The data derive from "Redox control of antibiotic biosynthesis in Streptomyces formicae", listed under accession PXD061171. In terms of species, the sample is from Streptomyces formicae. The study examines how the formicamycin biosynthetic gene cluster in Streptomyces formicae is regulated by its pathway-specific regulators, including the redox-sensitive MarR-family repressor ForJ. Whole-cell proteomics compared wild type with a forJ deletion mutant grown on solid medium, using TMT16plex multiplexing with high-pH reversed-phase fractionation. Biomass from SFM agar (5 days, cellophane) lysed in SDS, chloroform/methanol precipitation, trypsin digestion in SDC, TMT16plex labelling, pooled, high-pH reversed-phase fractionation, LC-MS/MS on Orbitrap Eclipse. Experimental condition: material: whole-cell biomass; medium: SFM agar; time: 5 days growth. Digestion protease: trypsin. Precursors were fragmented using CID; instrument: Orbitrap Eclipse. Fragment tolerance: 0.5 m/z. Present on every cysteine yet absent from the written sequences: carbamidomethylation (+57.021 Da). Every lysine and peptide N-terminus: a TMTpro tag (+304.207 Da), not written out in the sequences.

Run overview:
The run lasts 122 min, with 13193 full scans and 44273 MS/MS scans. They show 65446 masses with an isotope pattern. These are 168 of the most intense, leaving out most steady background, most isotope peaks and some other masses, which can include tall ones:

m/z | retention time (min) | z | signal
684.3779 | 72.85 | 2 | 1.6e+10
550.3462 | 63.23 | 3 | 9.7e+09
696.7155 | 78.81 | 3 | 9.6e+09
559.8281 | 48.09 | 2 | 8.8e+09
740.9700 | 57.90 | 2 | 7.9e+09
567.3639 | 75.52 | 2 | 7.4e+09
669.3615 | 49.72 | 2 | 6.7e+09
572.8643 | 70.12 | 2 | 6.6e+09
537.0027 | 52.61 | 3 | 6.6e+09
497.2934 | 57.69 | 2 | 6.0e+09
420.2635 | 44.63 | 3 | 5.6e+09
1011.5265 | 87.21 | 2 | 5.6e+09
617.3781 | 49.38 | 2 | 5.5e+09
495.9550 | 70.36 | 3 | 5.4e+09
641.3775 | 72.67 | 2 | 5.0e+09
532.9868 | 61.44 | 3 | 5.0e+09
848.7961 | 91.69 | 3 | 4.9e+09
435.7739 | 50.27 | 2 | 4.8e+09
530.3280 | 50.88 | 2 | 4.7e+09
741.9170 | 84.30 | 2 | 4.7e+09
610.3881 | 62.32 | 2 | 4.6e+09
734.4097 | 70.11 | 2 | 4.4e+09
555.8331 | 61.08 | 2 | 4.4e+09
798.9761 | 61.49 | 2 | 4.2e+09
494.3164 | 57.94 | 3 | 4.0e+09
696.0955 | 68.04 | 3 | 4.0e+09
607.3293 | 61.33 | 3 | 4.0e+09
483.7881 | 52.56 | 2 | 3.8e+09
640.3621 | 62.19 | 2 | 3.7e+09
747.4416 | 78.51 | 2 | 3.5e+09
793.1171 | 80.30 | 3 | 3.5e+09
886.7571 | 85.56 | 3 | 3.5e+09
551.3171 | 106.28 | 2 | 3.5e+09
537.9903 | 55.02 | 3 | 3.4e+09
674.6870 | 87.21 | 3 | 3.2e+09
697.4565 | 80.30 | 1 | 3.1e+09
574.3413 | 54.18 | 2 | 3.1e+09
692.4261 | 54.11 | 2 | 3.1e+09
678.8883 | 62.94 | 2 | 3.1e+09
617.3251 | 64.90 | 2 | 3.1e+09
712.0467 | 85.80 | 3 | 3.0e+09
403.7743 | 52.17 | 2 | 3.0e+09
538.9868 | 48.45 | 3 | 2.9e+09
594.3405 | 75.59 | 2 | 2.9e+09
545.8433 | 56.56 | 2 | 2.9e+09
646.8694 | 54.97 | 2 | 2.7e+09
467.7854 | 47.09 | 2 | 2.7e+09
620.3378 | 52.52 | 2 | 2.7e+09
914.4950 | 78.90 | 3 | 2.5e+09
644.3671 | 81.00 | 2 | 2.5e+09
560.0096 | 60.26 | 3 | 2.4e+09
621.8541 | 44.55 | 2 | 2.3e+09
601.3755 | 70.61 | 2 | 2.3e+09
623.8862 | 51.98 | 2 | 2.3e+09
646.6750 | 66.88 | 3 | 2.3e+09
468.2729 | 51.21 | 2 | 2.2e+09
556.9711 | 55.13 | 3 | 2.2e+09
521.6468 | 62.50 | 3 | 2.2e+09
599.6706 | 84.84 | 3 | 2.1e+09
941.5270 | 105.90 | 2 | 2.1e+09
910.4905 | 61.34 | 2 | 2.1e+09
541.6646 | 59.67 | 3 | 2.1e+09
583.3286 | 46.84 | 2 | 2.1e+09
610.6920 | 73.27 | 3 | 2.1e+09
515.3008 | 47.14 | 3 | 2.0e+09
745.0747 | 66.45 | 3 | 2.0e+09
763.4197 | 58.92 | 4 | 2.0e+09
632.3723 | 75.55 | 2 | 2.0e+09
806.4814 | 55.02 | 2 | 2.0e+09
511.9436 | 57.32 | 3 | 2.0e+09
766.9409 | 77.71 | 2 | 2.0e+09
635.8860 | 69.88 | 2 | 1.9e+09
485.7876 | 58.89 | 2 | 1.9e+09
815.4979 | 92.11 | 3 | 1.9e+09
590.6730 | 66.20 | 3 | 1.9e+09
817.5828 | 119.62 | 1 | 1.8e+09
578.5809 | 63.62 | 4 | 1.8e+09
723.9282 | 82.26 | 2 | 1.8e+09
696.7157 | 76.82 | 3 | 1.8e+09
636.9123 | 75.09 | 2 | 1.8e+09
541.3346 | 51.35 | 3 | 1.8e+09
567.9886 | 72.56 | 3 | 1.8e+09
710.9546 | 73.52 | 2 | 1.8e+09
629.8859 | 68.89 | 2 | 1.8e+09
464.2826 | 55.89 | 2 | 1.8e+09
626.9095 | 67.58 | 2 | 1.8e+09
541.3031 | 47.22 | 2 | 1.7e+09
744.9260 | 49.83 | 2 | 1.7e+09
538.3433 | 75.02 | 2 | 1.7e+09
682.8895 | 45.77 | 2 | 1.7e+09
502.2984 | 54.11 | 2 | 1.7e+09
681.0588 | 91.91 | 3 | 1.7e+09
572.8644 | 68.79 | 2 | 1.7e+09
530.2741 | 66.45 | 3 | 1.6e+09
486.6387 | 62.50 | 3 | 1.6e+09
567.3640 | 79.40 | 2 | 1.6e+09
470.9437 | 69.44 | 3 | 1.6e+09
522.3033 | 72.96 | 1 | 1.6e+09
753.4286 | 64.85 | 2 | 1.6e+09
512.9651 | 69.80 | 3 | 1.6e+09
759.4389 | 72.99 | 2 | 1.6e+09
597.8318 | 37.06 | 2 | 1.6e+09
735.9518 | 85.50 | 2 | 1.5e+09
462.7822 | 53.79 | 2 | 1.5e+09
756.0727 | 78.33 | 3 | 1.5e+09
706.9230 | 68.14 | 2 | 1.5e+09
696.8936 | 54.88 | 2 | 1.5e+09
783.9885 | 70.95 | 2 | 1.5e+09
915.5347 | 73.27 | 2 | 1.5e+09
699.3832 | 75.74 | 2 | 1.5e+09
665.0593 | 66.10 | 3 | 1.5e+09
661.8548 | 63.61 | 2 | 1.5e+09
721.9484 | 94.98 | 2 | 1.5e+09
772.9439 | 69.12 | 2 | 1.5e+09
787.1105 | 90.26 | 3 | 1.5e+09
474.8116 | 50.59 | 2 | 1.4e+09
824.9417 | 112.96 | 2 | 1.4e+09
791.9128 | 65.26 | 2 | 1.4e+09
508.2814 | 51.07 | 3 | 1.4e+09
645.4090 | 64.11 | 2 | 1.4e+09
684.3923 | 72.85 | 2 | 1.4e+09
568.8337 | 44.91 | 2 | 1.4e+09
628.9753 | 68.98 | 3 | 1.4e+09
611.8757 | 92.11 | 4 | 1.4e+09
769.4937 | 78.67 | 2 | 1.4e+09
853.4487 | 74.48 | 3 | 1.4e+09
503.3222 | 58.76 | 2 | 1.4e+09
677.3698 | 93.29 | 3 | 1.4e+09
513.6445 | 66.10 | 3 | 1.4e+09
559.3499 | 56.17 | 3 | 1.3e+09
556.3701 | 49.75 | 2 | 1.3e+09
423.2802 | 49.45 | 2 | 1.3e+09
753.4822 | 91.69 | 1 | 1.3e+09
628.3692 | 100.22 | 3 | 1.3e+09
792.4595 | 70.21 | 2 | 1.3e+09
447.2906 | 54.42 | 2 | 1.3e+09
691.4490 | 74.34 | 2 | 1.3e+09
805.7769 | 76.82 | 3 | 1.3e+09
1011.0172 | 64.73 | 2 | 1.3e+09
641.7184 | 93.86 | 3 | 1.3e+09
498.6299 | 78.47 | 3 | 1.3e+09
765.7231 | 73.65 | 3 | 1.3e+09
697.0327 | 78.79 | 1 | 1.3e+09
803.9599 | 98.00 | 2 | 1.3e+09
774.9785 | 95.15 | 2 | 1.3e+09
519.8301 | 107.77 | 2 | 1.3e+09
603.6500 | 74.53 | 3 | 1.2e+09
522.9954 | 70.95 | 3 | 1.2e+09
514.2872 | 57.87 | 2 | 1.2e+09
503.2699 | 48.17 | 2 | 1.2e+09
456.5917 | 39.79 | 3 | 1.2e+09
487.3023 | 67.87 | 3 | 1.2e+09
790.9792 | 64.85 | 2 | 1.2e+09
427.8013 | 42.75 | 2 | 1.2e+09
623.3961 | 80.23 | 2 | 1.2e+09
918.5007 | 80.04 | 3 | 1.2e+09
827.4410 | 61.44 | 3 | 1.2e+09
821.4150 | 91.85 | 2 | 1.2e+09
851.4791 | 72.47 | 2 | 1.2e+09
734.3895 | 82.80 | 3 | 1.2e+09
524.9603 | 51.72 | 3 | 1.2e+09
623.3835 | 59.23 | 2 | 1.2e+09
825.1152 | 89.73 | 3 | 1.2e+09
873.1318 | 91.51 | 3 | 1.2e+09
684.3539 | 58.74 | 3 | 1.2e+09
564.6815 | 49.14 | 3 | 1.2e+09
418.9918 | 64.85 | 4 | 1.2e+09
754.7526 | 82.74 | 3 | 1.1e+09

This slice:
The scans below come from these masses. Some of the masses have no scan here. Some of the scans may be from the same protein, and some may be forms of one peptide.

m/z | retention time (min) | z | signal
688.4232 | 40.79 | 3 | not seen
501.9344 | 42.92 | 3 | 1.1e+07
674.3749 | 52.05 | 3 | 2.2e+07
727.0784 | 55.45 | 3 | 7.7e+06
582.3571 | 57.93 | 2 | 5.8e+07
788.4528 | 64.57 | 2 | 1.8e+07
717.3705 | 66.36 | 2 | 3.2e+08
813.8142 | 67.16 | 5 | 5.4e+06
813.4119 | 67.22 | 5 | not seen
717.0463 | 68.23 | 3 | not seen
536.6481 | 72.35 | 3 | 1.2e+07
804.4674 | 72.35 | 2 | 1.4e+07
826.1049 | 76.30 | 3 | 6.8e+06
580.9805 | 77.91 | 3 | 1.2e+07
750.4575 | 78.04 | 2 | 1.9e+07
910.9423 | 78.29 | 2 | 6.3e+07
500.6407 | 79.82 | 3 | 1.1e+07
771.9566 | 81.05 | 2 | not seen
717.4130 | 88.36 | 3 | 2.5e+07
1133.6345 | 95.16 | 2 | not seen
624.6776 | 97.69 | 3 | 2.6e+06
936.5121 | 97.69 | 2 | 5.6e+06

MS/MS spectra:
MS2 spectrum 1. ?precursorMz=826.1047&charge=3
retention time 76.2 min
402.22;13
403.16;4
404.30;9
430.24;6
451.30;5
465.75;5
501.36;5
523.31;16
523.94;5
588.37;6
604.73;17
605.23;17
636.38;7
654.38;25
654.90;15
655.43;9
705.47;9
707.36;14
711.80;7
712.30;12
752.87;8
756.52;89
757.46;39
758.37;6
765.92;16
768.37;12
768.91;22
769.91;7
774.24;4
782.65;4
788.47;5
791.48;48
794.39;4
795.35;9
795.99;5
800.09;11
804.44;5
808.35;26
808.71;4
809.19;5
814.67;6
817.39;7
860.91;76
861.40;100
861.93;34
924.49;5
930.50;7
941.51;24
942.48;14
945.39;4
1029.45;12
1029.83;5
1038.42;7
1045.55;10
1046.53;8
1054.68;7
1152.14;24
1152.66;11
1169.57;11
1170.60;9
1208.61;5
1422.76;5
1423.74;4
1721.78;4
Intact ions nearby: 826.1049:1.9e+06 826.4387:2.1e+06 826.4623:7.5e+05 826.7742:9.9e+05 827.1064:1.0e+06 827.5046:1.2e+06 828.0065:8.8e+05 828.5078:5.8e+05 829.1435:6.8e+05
ID: VTGPEAADYVDINAPASVNIR (confidence 0.99)
From: Fructose-1,6-bisphosphatase (KY5_5173c, A0A291QEP9)
Peak labels: b14++ (861.40); y7 (756.52); y7 13C (757.46); b10++ (654.38); y9 (941.51); b8++ (523.31); y9 13C (942.48); y13-H2O++ (707.36); y3 (402.22); b12++ (768.37); b11++ (712.30); y11 (1169.57); y11-NH3 (1152.66); b8 (1045.55); y11 13C (1170.60); b1 (404.30); b8 13C (1046.53); b7 (930.50); y10 (1054.68); y5 (588.37); b9 (1208.61); y4 (501.36); b5 (788.47); y9-NH3 (924.49); b11 (1422.76); y14++ (774.24); b11 13C (1423.74); y3 13C (403.16)

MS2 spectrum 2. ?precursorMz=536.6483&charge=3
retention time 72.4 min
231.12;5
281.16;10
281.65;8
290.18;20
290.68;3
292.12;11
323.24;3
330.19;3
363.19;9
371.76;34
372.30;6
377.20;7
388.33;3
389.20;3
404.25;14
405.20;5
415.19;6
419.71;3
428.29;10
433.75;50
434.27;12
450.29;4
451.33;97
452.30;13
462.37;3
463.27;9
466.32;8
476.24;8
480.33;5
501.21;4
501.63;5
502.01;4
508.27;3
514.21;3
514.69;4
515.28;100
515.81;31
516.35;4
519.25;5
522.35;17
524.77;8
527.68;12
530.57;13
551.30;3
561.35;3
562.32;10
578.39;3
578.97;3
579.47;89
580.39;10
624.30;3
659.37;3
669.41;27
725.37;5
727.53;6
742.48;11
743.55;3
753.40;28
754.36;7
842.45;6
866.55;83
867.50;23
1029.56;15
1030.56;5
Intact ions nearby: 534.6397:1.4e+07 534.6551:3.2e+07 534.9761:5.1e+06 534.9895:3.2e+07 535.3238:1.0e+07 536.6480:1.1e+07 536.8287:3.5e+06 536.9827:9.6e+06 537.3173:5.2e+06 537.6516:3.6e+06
ID: ATFELYQK (confidence 0.99)
From: Neutral metalloproteinase (KY5_2644, A0A291Q7R8)
Peak labels: b6++ (515.28); y1 (451.33); y2 or b7++ (579.47); b5 (866.55); b5++ (433.75); y3++ (371.76); b4 (753.40); b5 13C (867.50); y2++ (290.18); b6 (1029.56); y1 13C (452.30); precursor-H2O+++ (530.57); y3 (742.48); y2-NH3 (562.32); y4++ (428.29); b4++ (377.20); b4 13C (754.36); b6 13C (1030.56); y3 13C (743.55); y2-H2O (561.35); b3 (624.30)

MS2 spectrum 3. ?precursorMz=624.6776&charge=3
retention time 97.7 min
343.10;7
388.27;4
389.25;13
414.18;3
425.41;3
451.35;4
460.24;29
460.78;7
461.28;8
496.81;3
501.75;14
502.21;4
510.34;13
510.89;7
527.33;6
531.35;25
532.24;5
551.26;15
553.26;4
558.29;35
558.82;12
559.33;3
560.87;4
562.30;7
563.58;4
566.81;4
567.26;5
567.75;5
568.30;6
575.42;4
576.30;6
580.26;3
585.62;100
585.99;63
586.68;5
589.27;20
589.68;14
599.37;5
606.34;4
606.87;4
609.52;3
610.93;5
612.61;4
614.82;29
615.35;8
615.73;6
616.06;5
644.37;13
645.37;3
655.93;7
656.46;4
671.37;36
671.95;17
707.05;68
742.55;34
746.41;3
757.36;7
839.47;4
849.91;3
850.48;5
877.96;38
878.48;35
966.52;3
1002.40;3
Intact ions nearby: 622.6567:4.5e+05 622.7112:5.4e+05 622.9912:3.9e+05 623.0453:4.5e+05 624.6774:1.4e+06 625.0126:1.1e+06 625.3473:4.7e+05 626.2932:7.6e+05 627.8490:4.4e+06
ID: DGSFQYLLIAADRV (confidence 0.90)
From: Geranyl diphosphate 2-C-methyltransferase (KY5_0685, A0A291Q2F3)
Peak labels: b10++ (707.05); b13++ (877.96); b9++ (671.37); b7++ (558.29); b11++ (742.55); b8++ (614.82); y4 (460.24); y5 (531.35); b6++ (501.75); y6 (644.37); y3 (389.25); y7 (757.36); y5 13C (532.24); b5 (839.47); b6 (1002.40); y6 13C (645.37)

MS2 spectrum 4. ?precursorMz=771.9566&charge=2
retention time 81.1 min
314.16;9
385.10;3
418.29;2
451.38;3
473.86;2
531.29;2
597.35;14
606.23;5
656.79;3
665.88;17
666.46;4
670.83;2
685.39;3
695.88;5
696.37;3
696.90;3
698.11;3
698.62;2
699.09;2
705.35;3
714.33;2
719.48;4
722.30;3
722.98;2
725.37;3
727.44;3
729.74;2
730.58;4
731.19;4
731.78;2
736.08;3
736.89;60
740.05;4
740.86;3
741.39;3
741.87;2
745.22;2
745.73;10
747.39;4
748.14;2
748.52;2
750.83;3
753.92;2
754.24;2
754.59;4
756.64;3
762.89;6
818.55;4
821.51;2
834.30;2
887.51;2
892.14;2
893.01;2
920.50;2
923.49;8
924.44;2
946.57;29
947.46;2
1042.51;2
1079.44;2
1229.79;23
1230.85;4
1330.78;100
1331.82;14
ID: LTTVVGAPSVTPP (confidence 0.99)
From: Neutral metalloproteinase (KY5_2644, A0A291Q7R8)
Peak labels: b11 (1330.78); b7 (946.57); b10 (1229.79); y6 (597.35); b11 13C (1331.82); y3 (314.16); y10 (923.49); b4 (719.48); b5 (818.55); b10 13C (1230.85); y8 (725.37); b1 (418.29); b7 13C (947.46); y10 13C (924.44)

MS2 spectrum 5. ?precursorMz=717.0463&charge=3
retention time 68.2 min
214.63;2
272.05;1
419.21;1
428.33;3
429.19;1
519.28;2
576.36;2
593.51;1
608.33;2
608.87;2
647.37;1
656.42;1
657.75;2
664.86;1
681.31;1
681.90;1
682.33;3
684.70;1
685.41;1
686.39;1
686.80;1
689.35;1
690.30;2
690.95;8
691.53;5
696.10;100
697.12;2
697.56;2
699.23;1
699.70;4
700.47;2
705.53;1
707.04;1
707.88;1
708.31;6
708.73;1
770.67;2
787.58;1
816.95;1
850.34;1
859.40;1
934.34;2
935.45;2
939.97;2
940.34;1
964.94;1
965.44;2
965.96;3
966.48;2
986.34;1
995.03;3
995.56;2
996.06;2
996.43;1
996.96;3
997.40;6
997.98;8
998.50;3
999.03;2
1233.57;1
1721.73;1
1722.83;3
ID: NSSPEDVTVM(+15.99)ILDRPR (confidence 0.90)
From: Fructose-1,6-bisphosphatase (KY5_5173c, A0A291QEP9)
Peak labels: b10++ (690.95); y8-H2O (997.40); y3 (428.33)

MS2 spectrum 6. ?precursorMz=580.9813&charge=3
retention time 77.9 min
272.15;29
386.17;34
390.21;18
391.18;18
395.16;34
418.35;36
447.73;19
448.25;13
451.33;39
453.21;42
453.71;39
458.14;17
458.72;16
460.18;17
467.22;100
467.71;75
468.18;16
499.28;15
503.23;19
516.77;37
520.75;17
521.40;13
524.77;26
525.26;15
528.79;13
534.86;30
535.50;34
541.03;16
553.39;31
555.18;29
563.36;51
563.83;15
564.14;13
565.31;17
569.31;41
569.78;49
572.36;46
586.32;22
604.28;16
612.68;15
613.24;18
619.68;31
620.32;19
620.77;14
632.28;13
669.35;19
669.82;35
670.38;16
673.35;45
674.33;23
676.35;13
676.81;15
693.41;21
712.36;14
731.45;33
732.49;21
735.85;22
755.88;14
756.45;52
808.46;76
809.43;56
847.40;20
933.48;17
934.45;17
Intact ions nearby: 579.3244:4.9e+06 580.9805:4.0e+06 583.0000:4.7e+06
ID: no peptide assigned

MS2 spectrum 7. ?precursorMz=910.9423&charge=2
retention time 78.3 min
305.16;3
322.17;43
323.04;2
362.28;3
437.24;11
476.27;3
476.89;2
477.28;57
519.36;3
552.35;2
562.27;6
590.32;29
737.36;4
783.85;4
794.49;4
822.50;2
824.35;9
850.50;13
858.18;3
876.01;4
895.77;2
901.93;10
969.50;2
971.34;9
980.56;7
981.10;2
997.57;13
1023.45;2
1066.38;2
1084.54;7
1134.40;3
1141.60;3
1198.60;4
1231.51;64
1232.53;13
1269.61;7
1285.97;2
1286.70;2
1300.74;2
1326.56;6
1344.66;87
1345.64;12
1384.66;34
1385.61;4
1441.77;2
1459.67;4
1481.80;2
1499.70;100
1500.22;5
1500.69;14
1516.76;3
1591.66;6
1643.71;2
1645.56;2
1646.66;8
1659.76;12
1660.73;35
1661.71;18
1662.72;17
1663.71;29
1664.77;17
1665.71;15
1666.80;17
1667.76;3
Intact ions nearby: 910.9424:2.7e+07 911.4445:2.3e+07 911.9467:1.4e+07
ID: GDLPYFSGGADDFR (confidence 0.99)
From: VanW family protein (KY5_5233, A0A291QEW3)
Peak labels: b12 (1499.70); y12 (1344.66); y11 (1231.51); b2 (477.28); y2 (322.17); b11 (1384.66); b3 (590.32); b6 (997.57); y11 13C (1232.53); b5 (850.50); y12 13C (1345.64); y3 (437.24); precursor-H2O++ (901.93); y8 (824.35); y9 (971.34); b13 (1646.66); b7 (1084.54); b10 (1269.61); y12-H2O (1326.56); a3 (562.27); y7 (737.36); b11 13C (1385.61); b9 (1198.60); y13 (1459.67); b8 (1141.60); y10 (1134.40); y2-NH3 (305.16); b1 (362.28); a5 (822.50); y4 (552.35); b12-H2O (1481.80); a6 (969.50); y13-H2O (1441.77)

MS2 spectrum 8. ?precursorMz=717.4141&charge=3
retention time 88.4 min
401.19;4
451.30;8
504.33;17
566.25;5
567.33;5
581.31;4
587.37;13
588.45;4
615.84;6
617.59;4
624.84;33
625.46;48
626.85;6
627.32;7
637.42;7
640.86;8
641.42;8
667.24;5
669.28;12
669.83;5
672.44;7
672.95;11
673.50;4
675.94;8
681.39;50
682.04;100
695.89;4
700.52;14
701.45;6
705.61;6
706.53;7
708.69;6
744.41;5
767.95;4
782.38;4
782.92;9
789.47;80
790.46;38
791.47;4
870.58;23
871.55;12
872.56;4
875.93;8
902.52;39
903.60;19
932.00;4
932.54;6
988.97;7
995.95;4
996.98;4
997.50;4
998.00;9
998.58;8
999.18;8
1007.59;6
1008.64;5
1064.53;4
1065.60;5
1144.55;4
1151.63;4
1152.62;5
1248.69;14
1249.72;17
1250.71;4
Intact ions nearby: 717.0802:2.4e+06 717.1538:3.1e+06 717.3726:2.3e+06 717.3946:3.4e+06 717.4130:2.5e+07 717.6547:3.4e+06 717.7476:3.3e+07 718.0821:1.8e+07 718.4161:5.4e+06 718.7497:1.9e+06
ID: AQIGDLPSGHGLLGELIR (confidence 0.99)
From: GAF:ATP-binding region, ATPase-like (KY5_7230c, A0A291QL06)
Peak labels: b5 (789.47); y13++ (681.39); b6 (902.52); b5 13C (790.46); y12++ (624.84); y8 (870.58); b6 13C (903.60); b2 or y9++ (504.33); y6 (700.52); y12 (1248.69); y5 (587.37); y8 13C (871.55); b11++ (669.28); b13++ (782.92); b10++ (640.86); b15++ (875.93); y6 13C (701.45); y9 (1007.59); y9 13C (1008.64); y11 (1151.63); b16++ (932.00); y5 13C (588.45)

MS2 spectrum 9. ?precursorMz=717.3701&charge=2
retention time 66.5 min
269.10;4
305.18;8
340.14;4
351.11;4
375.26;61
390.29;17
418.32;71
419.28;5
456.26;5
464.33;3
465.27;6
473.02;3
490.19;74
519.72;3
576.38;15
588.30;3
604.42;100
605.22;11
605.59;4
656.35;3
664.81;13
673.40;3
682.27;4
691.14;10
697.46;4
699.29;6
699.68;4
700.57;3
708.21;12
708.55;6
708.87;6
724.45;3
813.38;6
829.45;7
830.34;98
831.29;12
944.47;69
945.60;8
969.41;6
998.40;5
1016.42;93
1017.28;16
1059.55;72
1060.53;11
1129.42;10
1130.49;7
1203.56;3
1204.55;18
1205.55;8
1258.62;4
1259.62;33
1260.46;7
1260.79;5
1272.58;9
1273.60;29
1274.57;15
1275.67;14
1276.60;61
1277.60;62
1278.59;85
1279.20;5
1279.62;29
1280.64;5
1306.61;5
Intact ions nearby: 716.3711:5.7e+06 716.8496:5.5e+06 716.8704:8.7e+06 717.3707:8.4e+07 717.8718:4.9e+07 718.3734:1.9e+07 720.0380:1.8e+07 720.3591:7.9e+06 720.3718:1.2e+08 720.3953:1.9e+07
ID: LWPQDDAER (confidence 0.99)
From: Fructose-1,6-bisphosphatase (KY5_5173c, A0A291QEP9)
Peak labels: b2 (604.42); y7 (830.34); y8 (1016.42); y4 (490.19); b6 (1059.55); b1 (418.32); b5 (944.47); y3 (375.26); b8 (1259.62); a1 (390.29); y8 13C (1017.28); a2 (576.38); precursor-H2O++ (708.21); y7 13C (831.29); y5 (605.22); b6 13C (1060.53); b5 13C (945.60); b4 (829.45); b8 13C (1260.46); y7-NH3 (813.38); b1 13C (419.28); y8-H2O (998.40); a3 (673.40); y5-NH3 (588.30)

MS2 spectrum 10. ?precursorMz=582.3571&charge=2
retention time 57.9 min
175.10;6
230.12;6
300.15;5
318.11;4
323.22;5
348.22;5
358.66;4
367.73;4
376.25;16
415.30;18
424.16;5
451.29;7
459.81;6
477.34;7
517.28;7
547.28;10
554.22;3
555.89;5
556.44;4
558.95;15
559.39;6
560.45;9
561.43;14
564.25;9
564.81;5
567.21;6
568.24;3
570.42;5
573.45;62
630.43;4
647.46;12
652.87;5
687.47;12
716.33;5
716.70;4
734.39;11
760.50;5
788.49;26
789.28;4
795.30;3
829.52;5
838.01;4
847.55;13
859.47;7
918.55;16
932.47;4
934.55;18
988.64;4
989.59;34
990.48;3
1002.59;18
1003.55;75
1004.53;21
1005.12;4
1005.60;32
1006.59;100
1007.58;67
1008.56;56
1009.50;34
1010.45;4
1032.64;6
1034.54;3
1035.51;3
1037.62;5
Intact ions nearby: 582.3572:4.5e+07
ID: ATGLSLAAR (confidence 0.99)
From: HMP-PP hydrolase (Pyridoxal phosphatase) Cof (KY5_3987, A0A291QC26)
Peak labels: precursor-H2O++ (573.45); b8 (989.59); y8 (788.49); b7 (918.55); b1 (376.25); b6 (847.55); b4 (647.46); y7 (687.47); b5 (734.39); b2 (477.34); y5 (517.28); y1 (175.10); b6-H2O (829.52); y3-NH3 (300.15); a1 (348.22); y6 (630.43); b8 13C (990.48)

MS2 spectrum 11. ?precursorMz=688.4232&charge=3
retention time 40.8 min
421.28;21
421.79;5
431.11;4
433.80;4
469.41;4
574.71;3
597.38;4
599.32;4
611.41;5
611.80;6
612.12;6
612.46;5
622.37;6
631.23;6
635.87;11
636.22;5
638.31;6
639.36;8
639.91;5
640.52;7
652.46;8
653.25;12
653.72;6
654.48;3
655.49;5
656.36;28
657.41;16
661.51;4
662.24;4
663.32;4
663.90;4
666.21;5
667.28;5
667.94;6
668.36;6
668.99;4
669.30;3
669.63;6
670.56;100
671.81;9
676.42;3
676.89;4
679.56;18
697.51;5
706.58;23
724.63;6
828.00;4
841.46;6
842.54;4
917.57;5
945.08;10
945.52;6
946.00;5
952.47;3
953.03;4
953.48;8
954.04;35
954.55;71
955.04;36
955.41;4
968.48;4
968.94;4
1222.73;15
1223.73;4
ID: KEAVADKPHR (confidence 0.75); or other (confidence 0.25)
From: Neutral metalloproteinase (KY5_2644, A0A291Q7R8), if the peptide is right
Peak labels: y4++ (421.28); b6 (1222.73); b9++ (945.08); y4 (841.46); y8++ (599.32); b7++ (828.00); y9++ (663.90); b6 13C (1223.73); y4 13C (842.54)

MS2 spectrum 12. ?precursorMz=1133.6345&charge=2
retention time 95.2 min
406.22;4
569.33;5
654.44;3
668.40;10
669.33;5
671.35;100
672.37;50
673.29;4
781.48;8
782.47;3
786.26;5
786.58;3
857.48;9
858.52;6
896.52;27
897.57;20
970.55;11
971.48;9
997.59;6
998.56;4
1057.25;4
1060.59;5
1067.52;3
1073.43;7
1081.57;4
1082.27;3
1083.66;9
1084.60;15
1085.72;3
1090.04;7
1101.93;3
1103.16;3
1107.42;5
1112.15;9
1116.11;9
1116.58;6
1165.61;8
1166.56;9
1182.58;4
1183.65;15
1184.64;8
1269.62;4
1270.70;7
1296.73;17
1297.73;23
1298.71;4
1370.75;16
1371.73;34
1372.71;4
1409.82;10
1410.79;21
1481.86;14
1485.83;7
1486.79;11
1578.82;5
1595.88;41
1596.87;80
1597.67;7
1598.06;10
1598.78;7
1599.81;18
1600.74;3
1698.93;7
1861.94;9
ID: TYVLDTSVLLADPNALTR (confidence 0.99)
From: Protein PhoH2 (KY5_5154, A0A291QEY8)
Peak labels: y6 (671.35); y6 13C (672.37); b12 (1595.88); b5 (896.52); b5 13C (897.57); b9 (1296.73); y13 (1370.75); b8 (1183.65); b7 (1084.60); y9 (970.55); b3 (668.40); b10 (1409.82); y8 (857.48); y9 13C (971.48); y10 (1083.66); b8 13C (1184.64); b4 (781.48); b8-H2O (1165.61); y14 (1485.83); y8 13C (858.52); b6 (997.59); b2 (569.33); b3 13C (669.33); b12-NH3 (1578.82); b6 13C (998.56); b1 (406.22); y11 (1182.58); y12 (1269.62); b7-NH3 (1067.52); b7 13C (1085.72); y7 (786.58); b4 13C (782.47); y6-NH3 (654.44)

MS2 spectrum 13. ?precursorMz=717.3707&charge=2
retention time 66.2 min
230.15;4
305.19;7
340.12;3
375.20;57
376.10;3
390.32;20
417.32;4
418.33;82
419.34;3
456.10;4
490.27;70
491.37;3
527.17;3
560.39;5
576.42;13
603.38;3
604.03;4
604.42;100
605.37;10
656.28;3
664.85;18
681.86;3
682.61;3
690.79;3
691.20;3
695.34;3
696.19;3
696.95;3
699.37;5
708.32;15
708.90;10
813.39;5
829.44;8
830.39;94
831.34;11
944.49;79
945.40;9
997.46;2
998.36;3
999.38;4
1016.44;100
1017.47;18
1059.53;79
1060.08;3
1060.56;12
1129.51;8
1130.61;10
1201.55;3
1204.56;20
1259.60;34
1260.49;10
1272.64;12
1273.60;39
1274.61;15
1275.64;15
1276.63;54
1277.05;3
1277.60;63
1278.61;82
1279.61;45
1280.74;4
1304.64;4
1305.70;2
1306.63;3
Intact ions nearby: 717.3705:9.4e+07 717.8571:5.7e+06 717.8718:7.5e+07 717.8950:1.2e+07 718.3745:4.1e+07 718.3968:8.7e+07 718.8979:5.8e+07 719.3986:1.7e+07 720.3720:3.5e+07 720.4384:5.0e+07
The same precursor as scan 9 and at about the same time. Recurring here: scan 9's b4, b5, b6, b8, y3, y4, y7 and y8.
ID: LWPQDDAER (confidence 0.99)
From: Fructose-1,6-bisphosphatase (KY5_5173c, A0A291QEP9)
Peak labels: y8 (1016.44); b2 (604.42); y7 (830.39); b1 (418.33); b6 (1059.53); b5 (944.49); y4 (490.27); y3 (375.20); b8 (1259.60); a1 (390.32); y8 13C (1017.47); precursor-H2O++ (708.32); a2 (576.42); y7 13C (831.34); b8 13C (1260.49); b7 (1130.61); b5 13C (945.40); b4 (829.44); y7-NH3 (813.39); y8-NH3 (999.38); y4 13C (491.37); b1 13C (419.34); y3 13C (376.10); y8-H2O (998.36)

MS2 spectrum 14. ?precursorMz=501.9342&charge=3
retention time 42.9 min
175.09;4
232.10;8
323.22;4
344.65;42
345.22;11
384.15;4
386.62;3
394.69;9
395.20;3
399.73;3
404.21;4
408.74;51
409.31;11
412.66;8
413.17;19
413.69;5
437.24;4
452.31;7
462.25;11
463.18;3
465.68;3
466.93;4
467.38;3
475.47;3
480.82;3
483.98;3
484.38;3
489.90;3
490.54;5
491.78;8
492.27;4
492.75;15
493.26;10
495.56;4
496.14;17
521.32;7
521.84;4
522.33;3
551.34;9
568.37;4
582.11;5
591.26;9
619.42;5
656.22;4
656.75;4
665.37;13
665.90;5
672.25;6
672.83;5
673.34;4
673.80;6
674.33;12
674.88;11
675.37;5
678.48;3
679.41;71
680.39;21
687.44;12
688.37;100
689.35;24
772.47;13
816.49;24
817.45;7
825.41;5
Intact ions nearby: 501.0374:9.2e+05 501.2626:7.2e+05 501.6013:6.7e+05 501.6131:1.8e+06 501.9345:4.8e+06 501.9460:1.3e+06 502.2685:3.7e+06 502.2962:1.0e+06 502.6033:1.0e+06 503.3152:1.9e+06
ID: FVQHPEASER (confidence 0.99)
From: GAF:ATP-binding region, ATPase-like (KY5_7230c, A0A291QL06)
Peak labels: y6 (688.37); b3 (679.41); b4++ (408.74); y6++ (344.65); y6 13C (689.35); b4 (816.49); b3 13C (680.39); y7++ (413.17); precursor-H2O+++ (496.14); b9++ (665.37); y4 (462.25); b2 (551.34); y5 (591.26); b1 (452.31); b4 13C (817.45); y7 (825.41); b6++ (521.84); y1 (175.09); y4 13C (463.18)

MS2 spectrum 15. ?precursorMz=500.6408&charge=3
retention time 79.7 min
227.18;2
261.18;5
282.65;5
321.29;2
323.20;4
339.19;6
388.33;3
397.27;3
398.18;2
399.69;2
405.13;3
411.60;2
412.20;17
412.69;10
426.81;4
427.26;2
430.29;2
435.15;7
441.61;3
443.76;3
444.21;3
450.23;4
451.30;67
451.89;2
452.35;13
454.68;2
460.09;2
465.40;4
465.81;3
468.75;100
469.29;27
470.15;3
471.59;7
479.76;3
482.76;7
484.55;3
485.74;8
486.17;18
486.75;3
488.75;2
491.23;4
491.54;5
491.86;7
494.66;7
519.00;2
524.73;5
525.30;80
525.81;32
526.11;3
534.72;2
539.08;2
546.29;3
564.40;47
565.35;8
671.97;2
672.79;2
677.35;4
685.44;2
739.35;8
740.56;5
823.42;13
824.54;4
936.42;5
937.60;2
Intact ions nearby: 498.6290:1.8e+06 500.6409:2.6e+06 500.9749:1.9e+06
ID: AGADGFLLK (confidence 0.99)
From: Putative two-component system response regulator (KY5_0413, A0A291Q123)
Peak labels: b7++ (468.75); b8++ (525.30); y1 (451.30); y2 (564.40); b3-H2O (486.17); b6++ (412.20); b6 (823.42); y2 13C (565.35); b7 (936.42); y3 (677.35); b7 13C (937.60)

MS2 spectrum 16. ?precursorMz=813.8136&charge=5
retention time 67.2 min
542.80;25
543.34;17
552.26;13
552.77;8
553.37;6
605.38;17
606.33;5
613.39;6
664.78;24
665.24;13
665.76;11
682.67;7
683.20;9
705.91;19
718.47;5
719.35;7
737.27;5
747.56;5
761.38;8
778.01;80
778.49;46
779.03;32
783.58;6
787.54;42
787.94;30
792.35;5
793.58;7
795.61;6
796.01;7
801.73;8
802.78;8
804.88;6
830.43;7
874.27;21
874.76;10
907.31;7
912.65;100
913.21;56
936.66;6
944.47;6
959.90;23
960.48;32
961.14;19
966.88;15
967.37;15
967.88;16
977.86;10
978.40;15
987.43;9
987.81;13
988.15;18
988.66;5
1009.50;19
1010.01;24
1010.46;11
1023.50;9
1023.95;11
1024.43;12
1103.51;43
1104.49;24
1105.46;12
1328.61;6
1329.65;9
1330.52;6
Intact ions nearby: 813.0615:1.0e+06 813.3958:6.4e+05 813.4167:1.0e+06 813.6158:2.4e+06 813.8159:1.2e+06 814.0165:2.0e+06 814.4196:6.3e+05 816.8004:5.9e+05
ID: SMKEPGTAYDDDVLGKDPQPADMDHYVR with an M+2 precursor (confidence 0.90)
From: Neutral metalloproteinase (KY5_2644, A0A291Q7R8)
Peak labels: b17+++ (912.65); y9 (1103.51); b9++ (787.54); b4++ (542.80); y9 13C (1104.49); y11++ (664.78); b12++ (959.90); b16+++ (874.27); b13++ (1009.50); b8++ (705.91); y14++ (966.88); b19+++ or y24-H2O+++ (987.81); y9++ (552.26); y15++ (1023.95); y11 (1328.61)

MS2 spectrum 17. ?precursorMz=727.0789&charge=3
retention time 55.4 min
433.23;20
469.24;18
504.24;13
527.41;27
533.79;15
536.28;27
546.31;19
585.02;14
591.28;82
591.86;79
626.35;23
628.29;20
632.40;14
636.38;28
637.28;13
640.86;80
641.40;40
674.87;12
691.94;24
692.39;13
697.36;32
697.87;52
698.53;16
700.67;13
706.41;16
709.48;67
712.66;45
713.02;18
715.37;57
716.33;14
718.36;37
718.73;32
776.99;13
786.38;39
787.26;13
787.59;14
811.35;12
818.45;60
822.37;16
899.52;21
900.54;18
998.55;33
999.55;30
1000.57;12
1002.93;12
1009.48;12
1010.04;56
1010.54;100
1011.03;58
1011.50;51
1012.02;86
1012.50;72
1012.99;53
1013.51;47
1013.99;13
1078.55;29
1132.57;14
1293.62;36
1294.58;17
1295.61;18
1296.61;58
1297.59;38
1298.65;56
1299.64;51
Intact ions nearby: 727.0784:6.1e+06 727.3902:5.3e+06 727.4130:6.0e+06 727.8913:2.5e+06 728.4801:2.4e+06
ID: KAEEDVIASTPGTPR (confidence 0.99)
From: histidine kinase (KY5_1134c, A0A291Q3G5)
Peak labels: b5++ (591.28); b6++ (640.86); a1 (709.48); y7 (715.37); b7++ (697.87); y8 (786.38); y10 (998.55); y5 (527.41); y9 (899.52); y6 (628.29); b3++ (469.24); y14-H2O++ (713.02); b4++ (533.79); y7 13C (716.33); y8 13C (787.26); b14++ (1002.93)

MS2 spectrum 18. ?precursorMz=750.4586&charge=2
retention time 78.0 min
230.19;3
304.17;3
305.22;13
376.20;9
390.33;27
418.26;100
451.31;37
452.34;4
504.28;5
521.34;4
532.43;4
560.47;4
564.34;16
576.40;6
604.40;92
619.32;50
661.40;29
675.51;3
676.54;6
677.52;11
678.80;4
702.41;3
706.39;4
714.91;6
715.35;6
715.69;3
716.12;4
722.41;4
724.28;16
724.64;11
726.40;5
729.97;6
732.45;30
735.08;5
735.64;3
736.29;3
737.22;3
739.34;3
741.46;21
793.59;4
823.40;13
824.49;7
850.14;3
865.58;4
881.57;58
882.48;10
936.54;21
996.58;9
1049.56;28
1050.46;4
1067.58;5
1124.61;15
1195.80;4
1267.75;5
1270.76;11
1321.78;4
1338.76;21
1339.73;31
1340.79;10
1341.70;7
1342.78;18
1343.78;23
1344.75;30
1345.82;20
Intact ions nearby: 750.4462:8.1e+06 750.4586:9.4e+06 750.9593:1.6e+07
The same neutral mass as scan 15, in a different charge state, but 2 min earlier. The peaks in common include scan 15's b6, b7, y1, y2 and y3.
ID: AGADGFLLK (confidence 0.99)
From: Putative two-component system response regulator (KY5_0413, A0A291Q123)
Peak labels: y5 (881.57); b4 (619.32); y1 (451.31); b8 (1049.56); b7 (936.54); precursor-H2O++ (741.46); y2 (564.34); y8 (1124.61); b6 (823.40); y3 (677.52); y5 13C (882.48); b1 (376.20); y6 (996.58); y7 (1067.58); b3 (504.28); b8 13C (1050.46); y1 13C (452.34)

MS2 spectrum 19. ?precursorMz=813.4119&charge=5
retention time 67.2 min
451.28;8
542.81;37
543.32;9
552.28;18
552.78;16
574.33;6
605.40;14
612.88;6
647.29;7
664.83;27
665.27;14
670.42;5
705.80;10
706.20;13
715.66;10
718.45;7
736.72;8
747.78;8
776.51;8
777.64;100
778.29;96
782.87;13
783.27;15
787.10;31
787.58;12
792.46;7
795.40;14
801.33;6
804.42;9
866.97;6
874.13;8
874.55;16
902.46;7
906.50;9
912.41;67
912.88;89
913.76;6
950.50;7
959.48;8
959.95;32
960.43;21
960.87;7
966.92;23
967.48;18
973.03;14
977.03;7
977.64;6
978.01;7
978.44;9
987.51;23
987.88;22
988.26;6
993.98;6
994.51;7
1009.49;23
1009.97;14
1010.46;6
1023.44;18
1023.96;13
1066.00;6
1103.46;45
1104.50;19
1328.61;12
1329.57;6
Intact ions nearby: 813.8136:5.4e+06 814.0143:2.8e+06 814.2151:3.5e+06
ID: SMKEPGTAYDDDVLGKDPQPADMDHYVR (confidence 0.90)
From: Neutral metalloproteinase (KY5_2644, A0A291Q7R8)
Peak labels: b17+++ (912.88); y9 (1103.46); b4++ (542.81); b12++ (959.95); y11++ (664.83); y14++ (966.92); b13++ (1009.49); y9 13C (1104.50); y15++ (1023.44); y9++ (552.28); b8++ (706.20); y11 (1328.61); b9++ (787.58); y18+++ (792.46); b11++ (902.46); b14++ (1066.00); y11 13C (1329.57); y4 (574.33); y24+++ (993.98); b7++ (670.42)

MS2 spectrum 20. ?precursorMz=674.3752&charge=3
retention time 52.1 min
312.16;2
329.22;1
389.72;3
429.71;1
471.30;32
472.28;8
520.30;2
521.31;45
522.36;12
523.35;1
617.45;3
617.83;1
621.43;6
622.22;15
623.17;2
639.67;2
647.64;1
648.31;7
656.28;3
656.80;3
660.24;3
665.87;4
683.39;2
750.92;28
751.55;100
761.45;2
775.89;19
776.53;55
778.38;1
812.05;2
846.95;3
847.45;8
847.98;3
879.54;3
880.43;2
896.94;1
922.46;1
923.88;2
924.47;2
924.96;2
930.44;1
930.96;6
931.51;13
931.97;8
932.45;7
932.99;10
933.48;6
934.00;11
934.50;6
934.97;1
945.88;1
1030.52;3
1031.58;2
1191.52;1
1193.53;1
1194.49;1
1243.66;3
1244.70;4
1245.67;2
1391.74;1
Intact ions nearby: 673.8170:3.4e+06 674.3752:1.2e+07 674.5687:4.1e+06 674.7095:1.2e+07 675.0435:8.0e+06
ID: TDTRPPVAPVPDAAPGR (confidence 0.99)
From: histidine kinase (KY5_1134c, A0A291Q3G5)
Peak labels: b2 (521.31); y5 (471.30); y15++ (750.92); b12++ (775.89); b3 or y13++ (622.22); b2 13C (522.36); y5 13C (472.28); y13 (1243.66); b4++ (389.72); y9 (879.54); b14++ (846.95); y9 13C (880.43)

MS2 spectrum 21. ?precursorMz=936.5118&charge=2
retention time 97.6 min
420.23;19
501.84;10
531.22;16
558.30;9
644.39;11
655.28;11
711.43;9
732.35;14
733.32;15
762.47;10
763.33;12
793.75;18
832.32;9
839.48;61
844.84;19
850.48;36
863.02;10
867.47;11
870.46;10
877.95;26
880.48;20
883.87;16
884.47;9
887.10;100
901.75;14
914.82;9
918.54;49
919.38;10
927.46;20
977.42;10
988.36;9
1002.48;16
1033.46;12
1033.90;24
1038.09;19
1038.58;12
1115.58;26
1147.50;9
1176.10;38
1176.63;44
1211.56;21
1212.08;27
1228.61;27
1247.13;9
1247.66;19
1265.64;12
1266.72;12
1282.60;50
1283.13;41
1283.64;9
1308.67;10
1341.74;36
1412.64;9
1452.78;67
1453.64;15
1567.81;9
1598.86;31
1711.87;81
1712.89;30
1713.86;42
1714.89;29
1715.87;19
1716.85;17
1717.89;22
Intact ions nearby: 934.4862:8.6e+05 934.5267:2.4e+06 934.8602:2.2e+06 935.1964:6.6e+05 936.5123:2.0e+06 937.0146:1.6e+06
Same neutral mass as scan 3, at another charge and at about the same time. The peaks in common include that scan's b5, b6, b13++, y5 and y6.
ID: DGSFQYLLIAADRV (confidence 0.99)
From: Geranyl diphosphate 2-C-methyltransferase (KY5_0685, A0A291Q2F3)
Peak labels: y13 (1452.78); b5 (839.48); b9 (1341.74); b12 (1598.86); b8 (1228.61); b7 (1115.58); b13++ (877.95); b8-NH3 (1211.56); precursor-H2O++ (927.46); b1 (420.23); b6 (1002.48); y5 (531.22); y13 13C (1453.64); y6 (644.39); y8 (870.46); y11 (1308.67); b4 (711.43); b10 (1412.64)

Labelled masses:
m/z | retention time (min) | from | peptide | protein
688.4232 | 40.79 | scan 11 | KEAVADKPHR (uncertain) | Neutral metalloproteinase (A0A291Q7R8), if the peptide is right
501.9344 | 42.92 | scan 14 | FVQHPEASER | GAF:ATP-binding region, ATPase-like (A0A291QL06)
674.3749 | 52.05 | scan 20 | TDTRPPVAPVPDAAPGR | histidine kinase (A0A291Q3G5)
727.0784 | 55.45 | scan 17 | KAEEDVIASTPGTPR | histidine kinase (A0A291Q3G5)
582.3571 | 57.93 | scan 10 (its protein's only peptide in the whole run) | ATGLSLAAR | HMP-PP hydrolase (Pyridoxal phosphatase) Cof (A0A291QC26) (rests on one peptide)
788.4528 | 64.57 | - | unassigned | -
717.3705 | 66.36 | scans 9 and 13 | LWPQDDAER | Fructose-1,6-bisphosphatase (A0A291QEP9)
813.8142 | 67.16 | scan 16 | SMKEPGTAYDDDVLGKDPQPADMDHYVR with an M+2 precursor | Neutral metalloproteinase (A0A291Q7R8)
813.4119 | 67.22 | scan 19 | SMKEPGTAYDDDVLGKDPQPADMDHYVR | Neutral metalloproteinase (A0A291Q7R8)
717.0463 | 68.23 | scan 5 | NSSPEDVTVM(+15.99)ILDRPR | Fructose-1,6-bisphosphatase (A0A291QEP9)
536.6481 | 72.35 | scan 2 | ATFELYQK | Neutral metalloproteinase (A0A291Q7R8)
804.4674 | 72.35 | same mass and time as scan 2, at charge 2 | ATFELYQK | Neutral metalloproteinase (A0A291Q7R8)
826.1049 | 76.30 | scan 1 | VTGPEAADYVDINAPASVNIR | Fructose-1,6-bisphosphatase (A0A291QEP9)
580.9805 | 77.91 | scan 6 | unassigned | -
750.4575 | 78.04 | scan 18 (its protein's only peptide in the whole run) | AGADGFLLK | Putative two-component system response regulator (A0A291Q123) (rests on one peptide)
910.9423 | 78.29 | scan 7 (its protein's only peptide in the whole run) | GDLPYFSGGADDFR | VanW family protein (A0A291QEW3) (rests on one peptide)
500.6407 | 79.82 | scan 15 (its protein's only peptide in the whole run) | AGADGFLLK | Putative two-component system response regulator (A0A291Q123) (rests on one peptide)
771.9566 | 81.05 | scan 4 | LTTVVGAPSVTPP | Neutral metalloproteinase (A0A291Q7R8)
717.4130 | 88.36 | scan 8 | AQIGDLPSGHGLLGELIR | GAF:ATP-binding region, ATPase-like (A0A291QL06)
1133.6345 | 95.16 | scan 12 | TYVLDTSVLLADPNALTR | Protein PhoH2 (A0A291QEY8)
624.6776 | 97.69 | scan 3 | DGSFQYLLIAADRV | Geranyl diphosphate 2-C-methyltransferase (A0A291Q2F3)
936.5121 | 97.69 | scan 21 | DGSFQYLLIAADRV | Geranyl diphosphate 2-C-methyltransferase (A0A291Q2F3)

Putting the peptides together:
- Scans 1, 5, 9 and 13: 3 peptides of Fructose-1,6-bisphosphatase (KY5_5173c, A0A291QEP9). These scans cover residues 141-161, 168-183 and 249-257 of its 343 residues.
- Scans 2, 4, 16 and 19: 3 peptides of Neutral metalloproteinase (KY5_2644, A0A291Q7R8). These scans cover residues 60-72, 120-127 and 249-276 of its 366 residues. Scan 11 may belong here too.
- Scans 8 and 14: 2 peptides of GAF:ATP-binding region, ATPase-like (KY5_7230c, A0A291QL06). These scans cover residues 99-116 and 404-413 of its 573 residues.
- Scans 17 and 20: 2 peptides of histidine kinase (KY5_1134c, A0A291Q3G5). These scans cover residues 257-271 and 921-937 of its 1039 residues.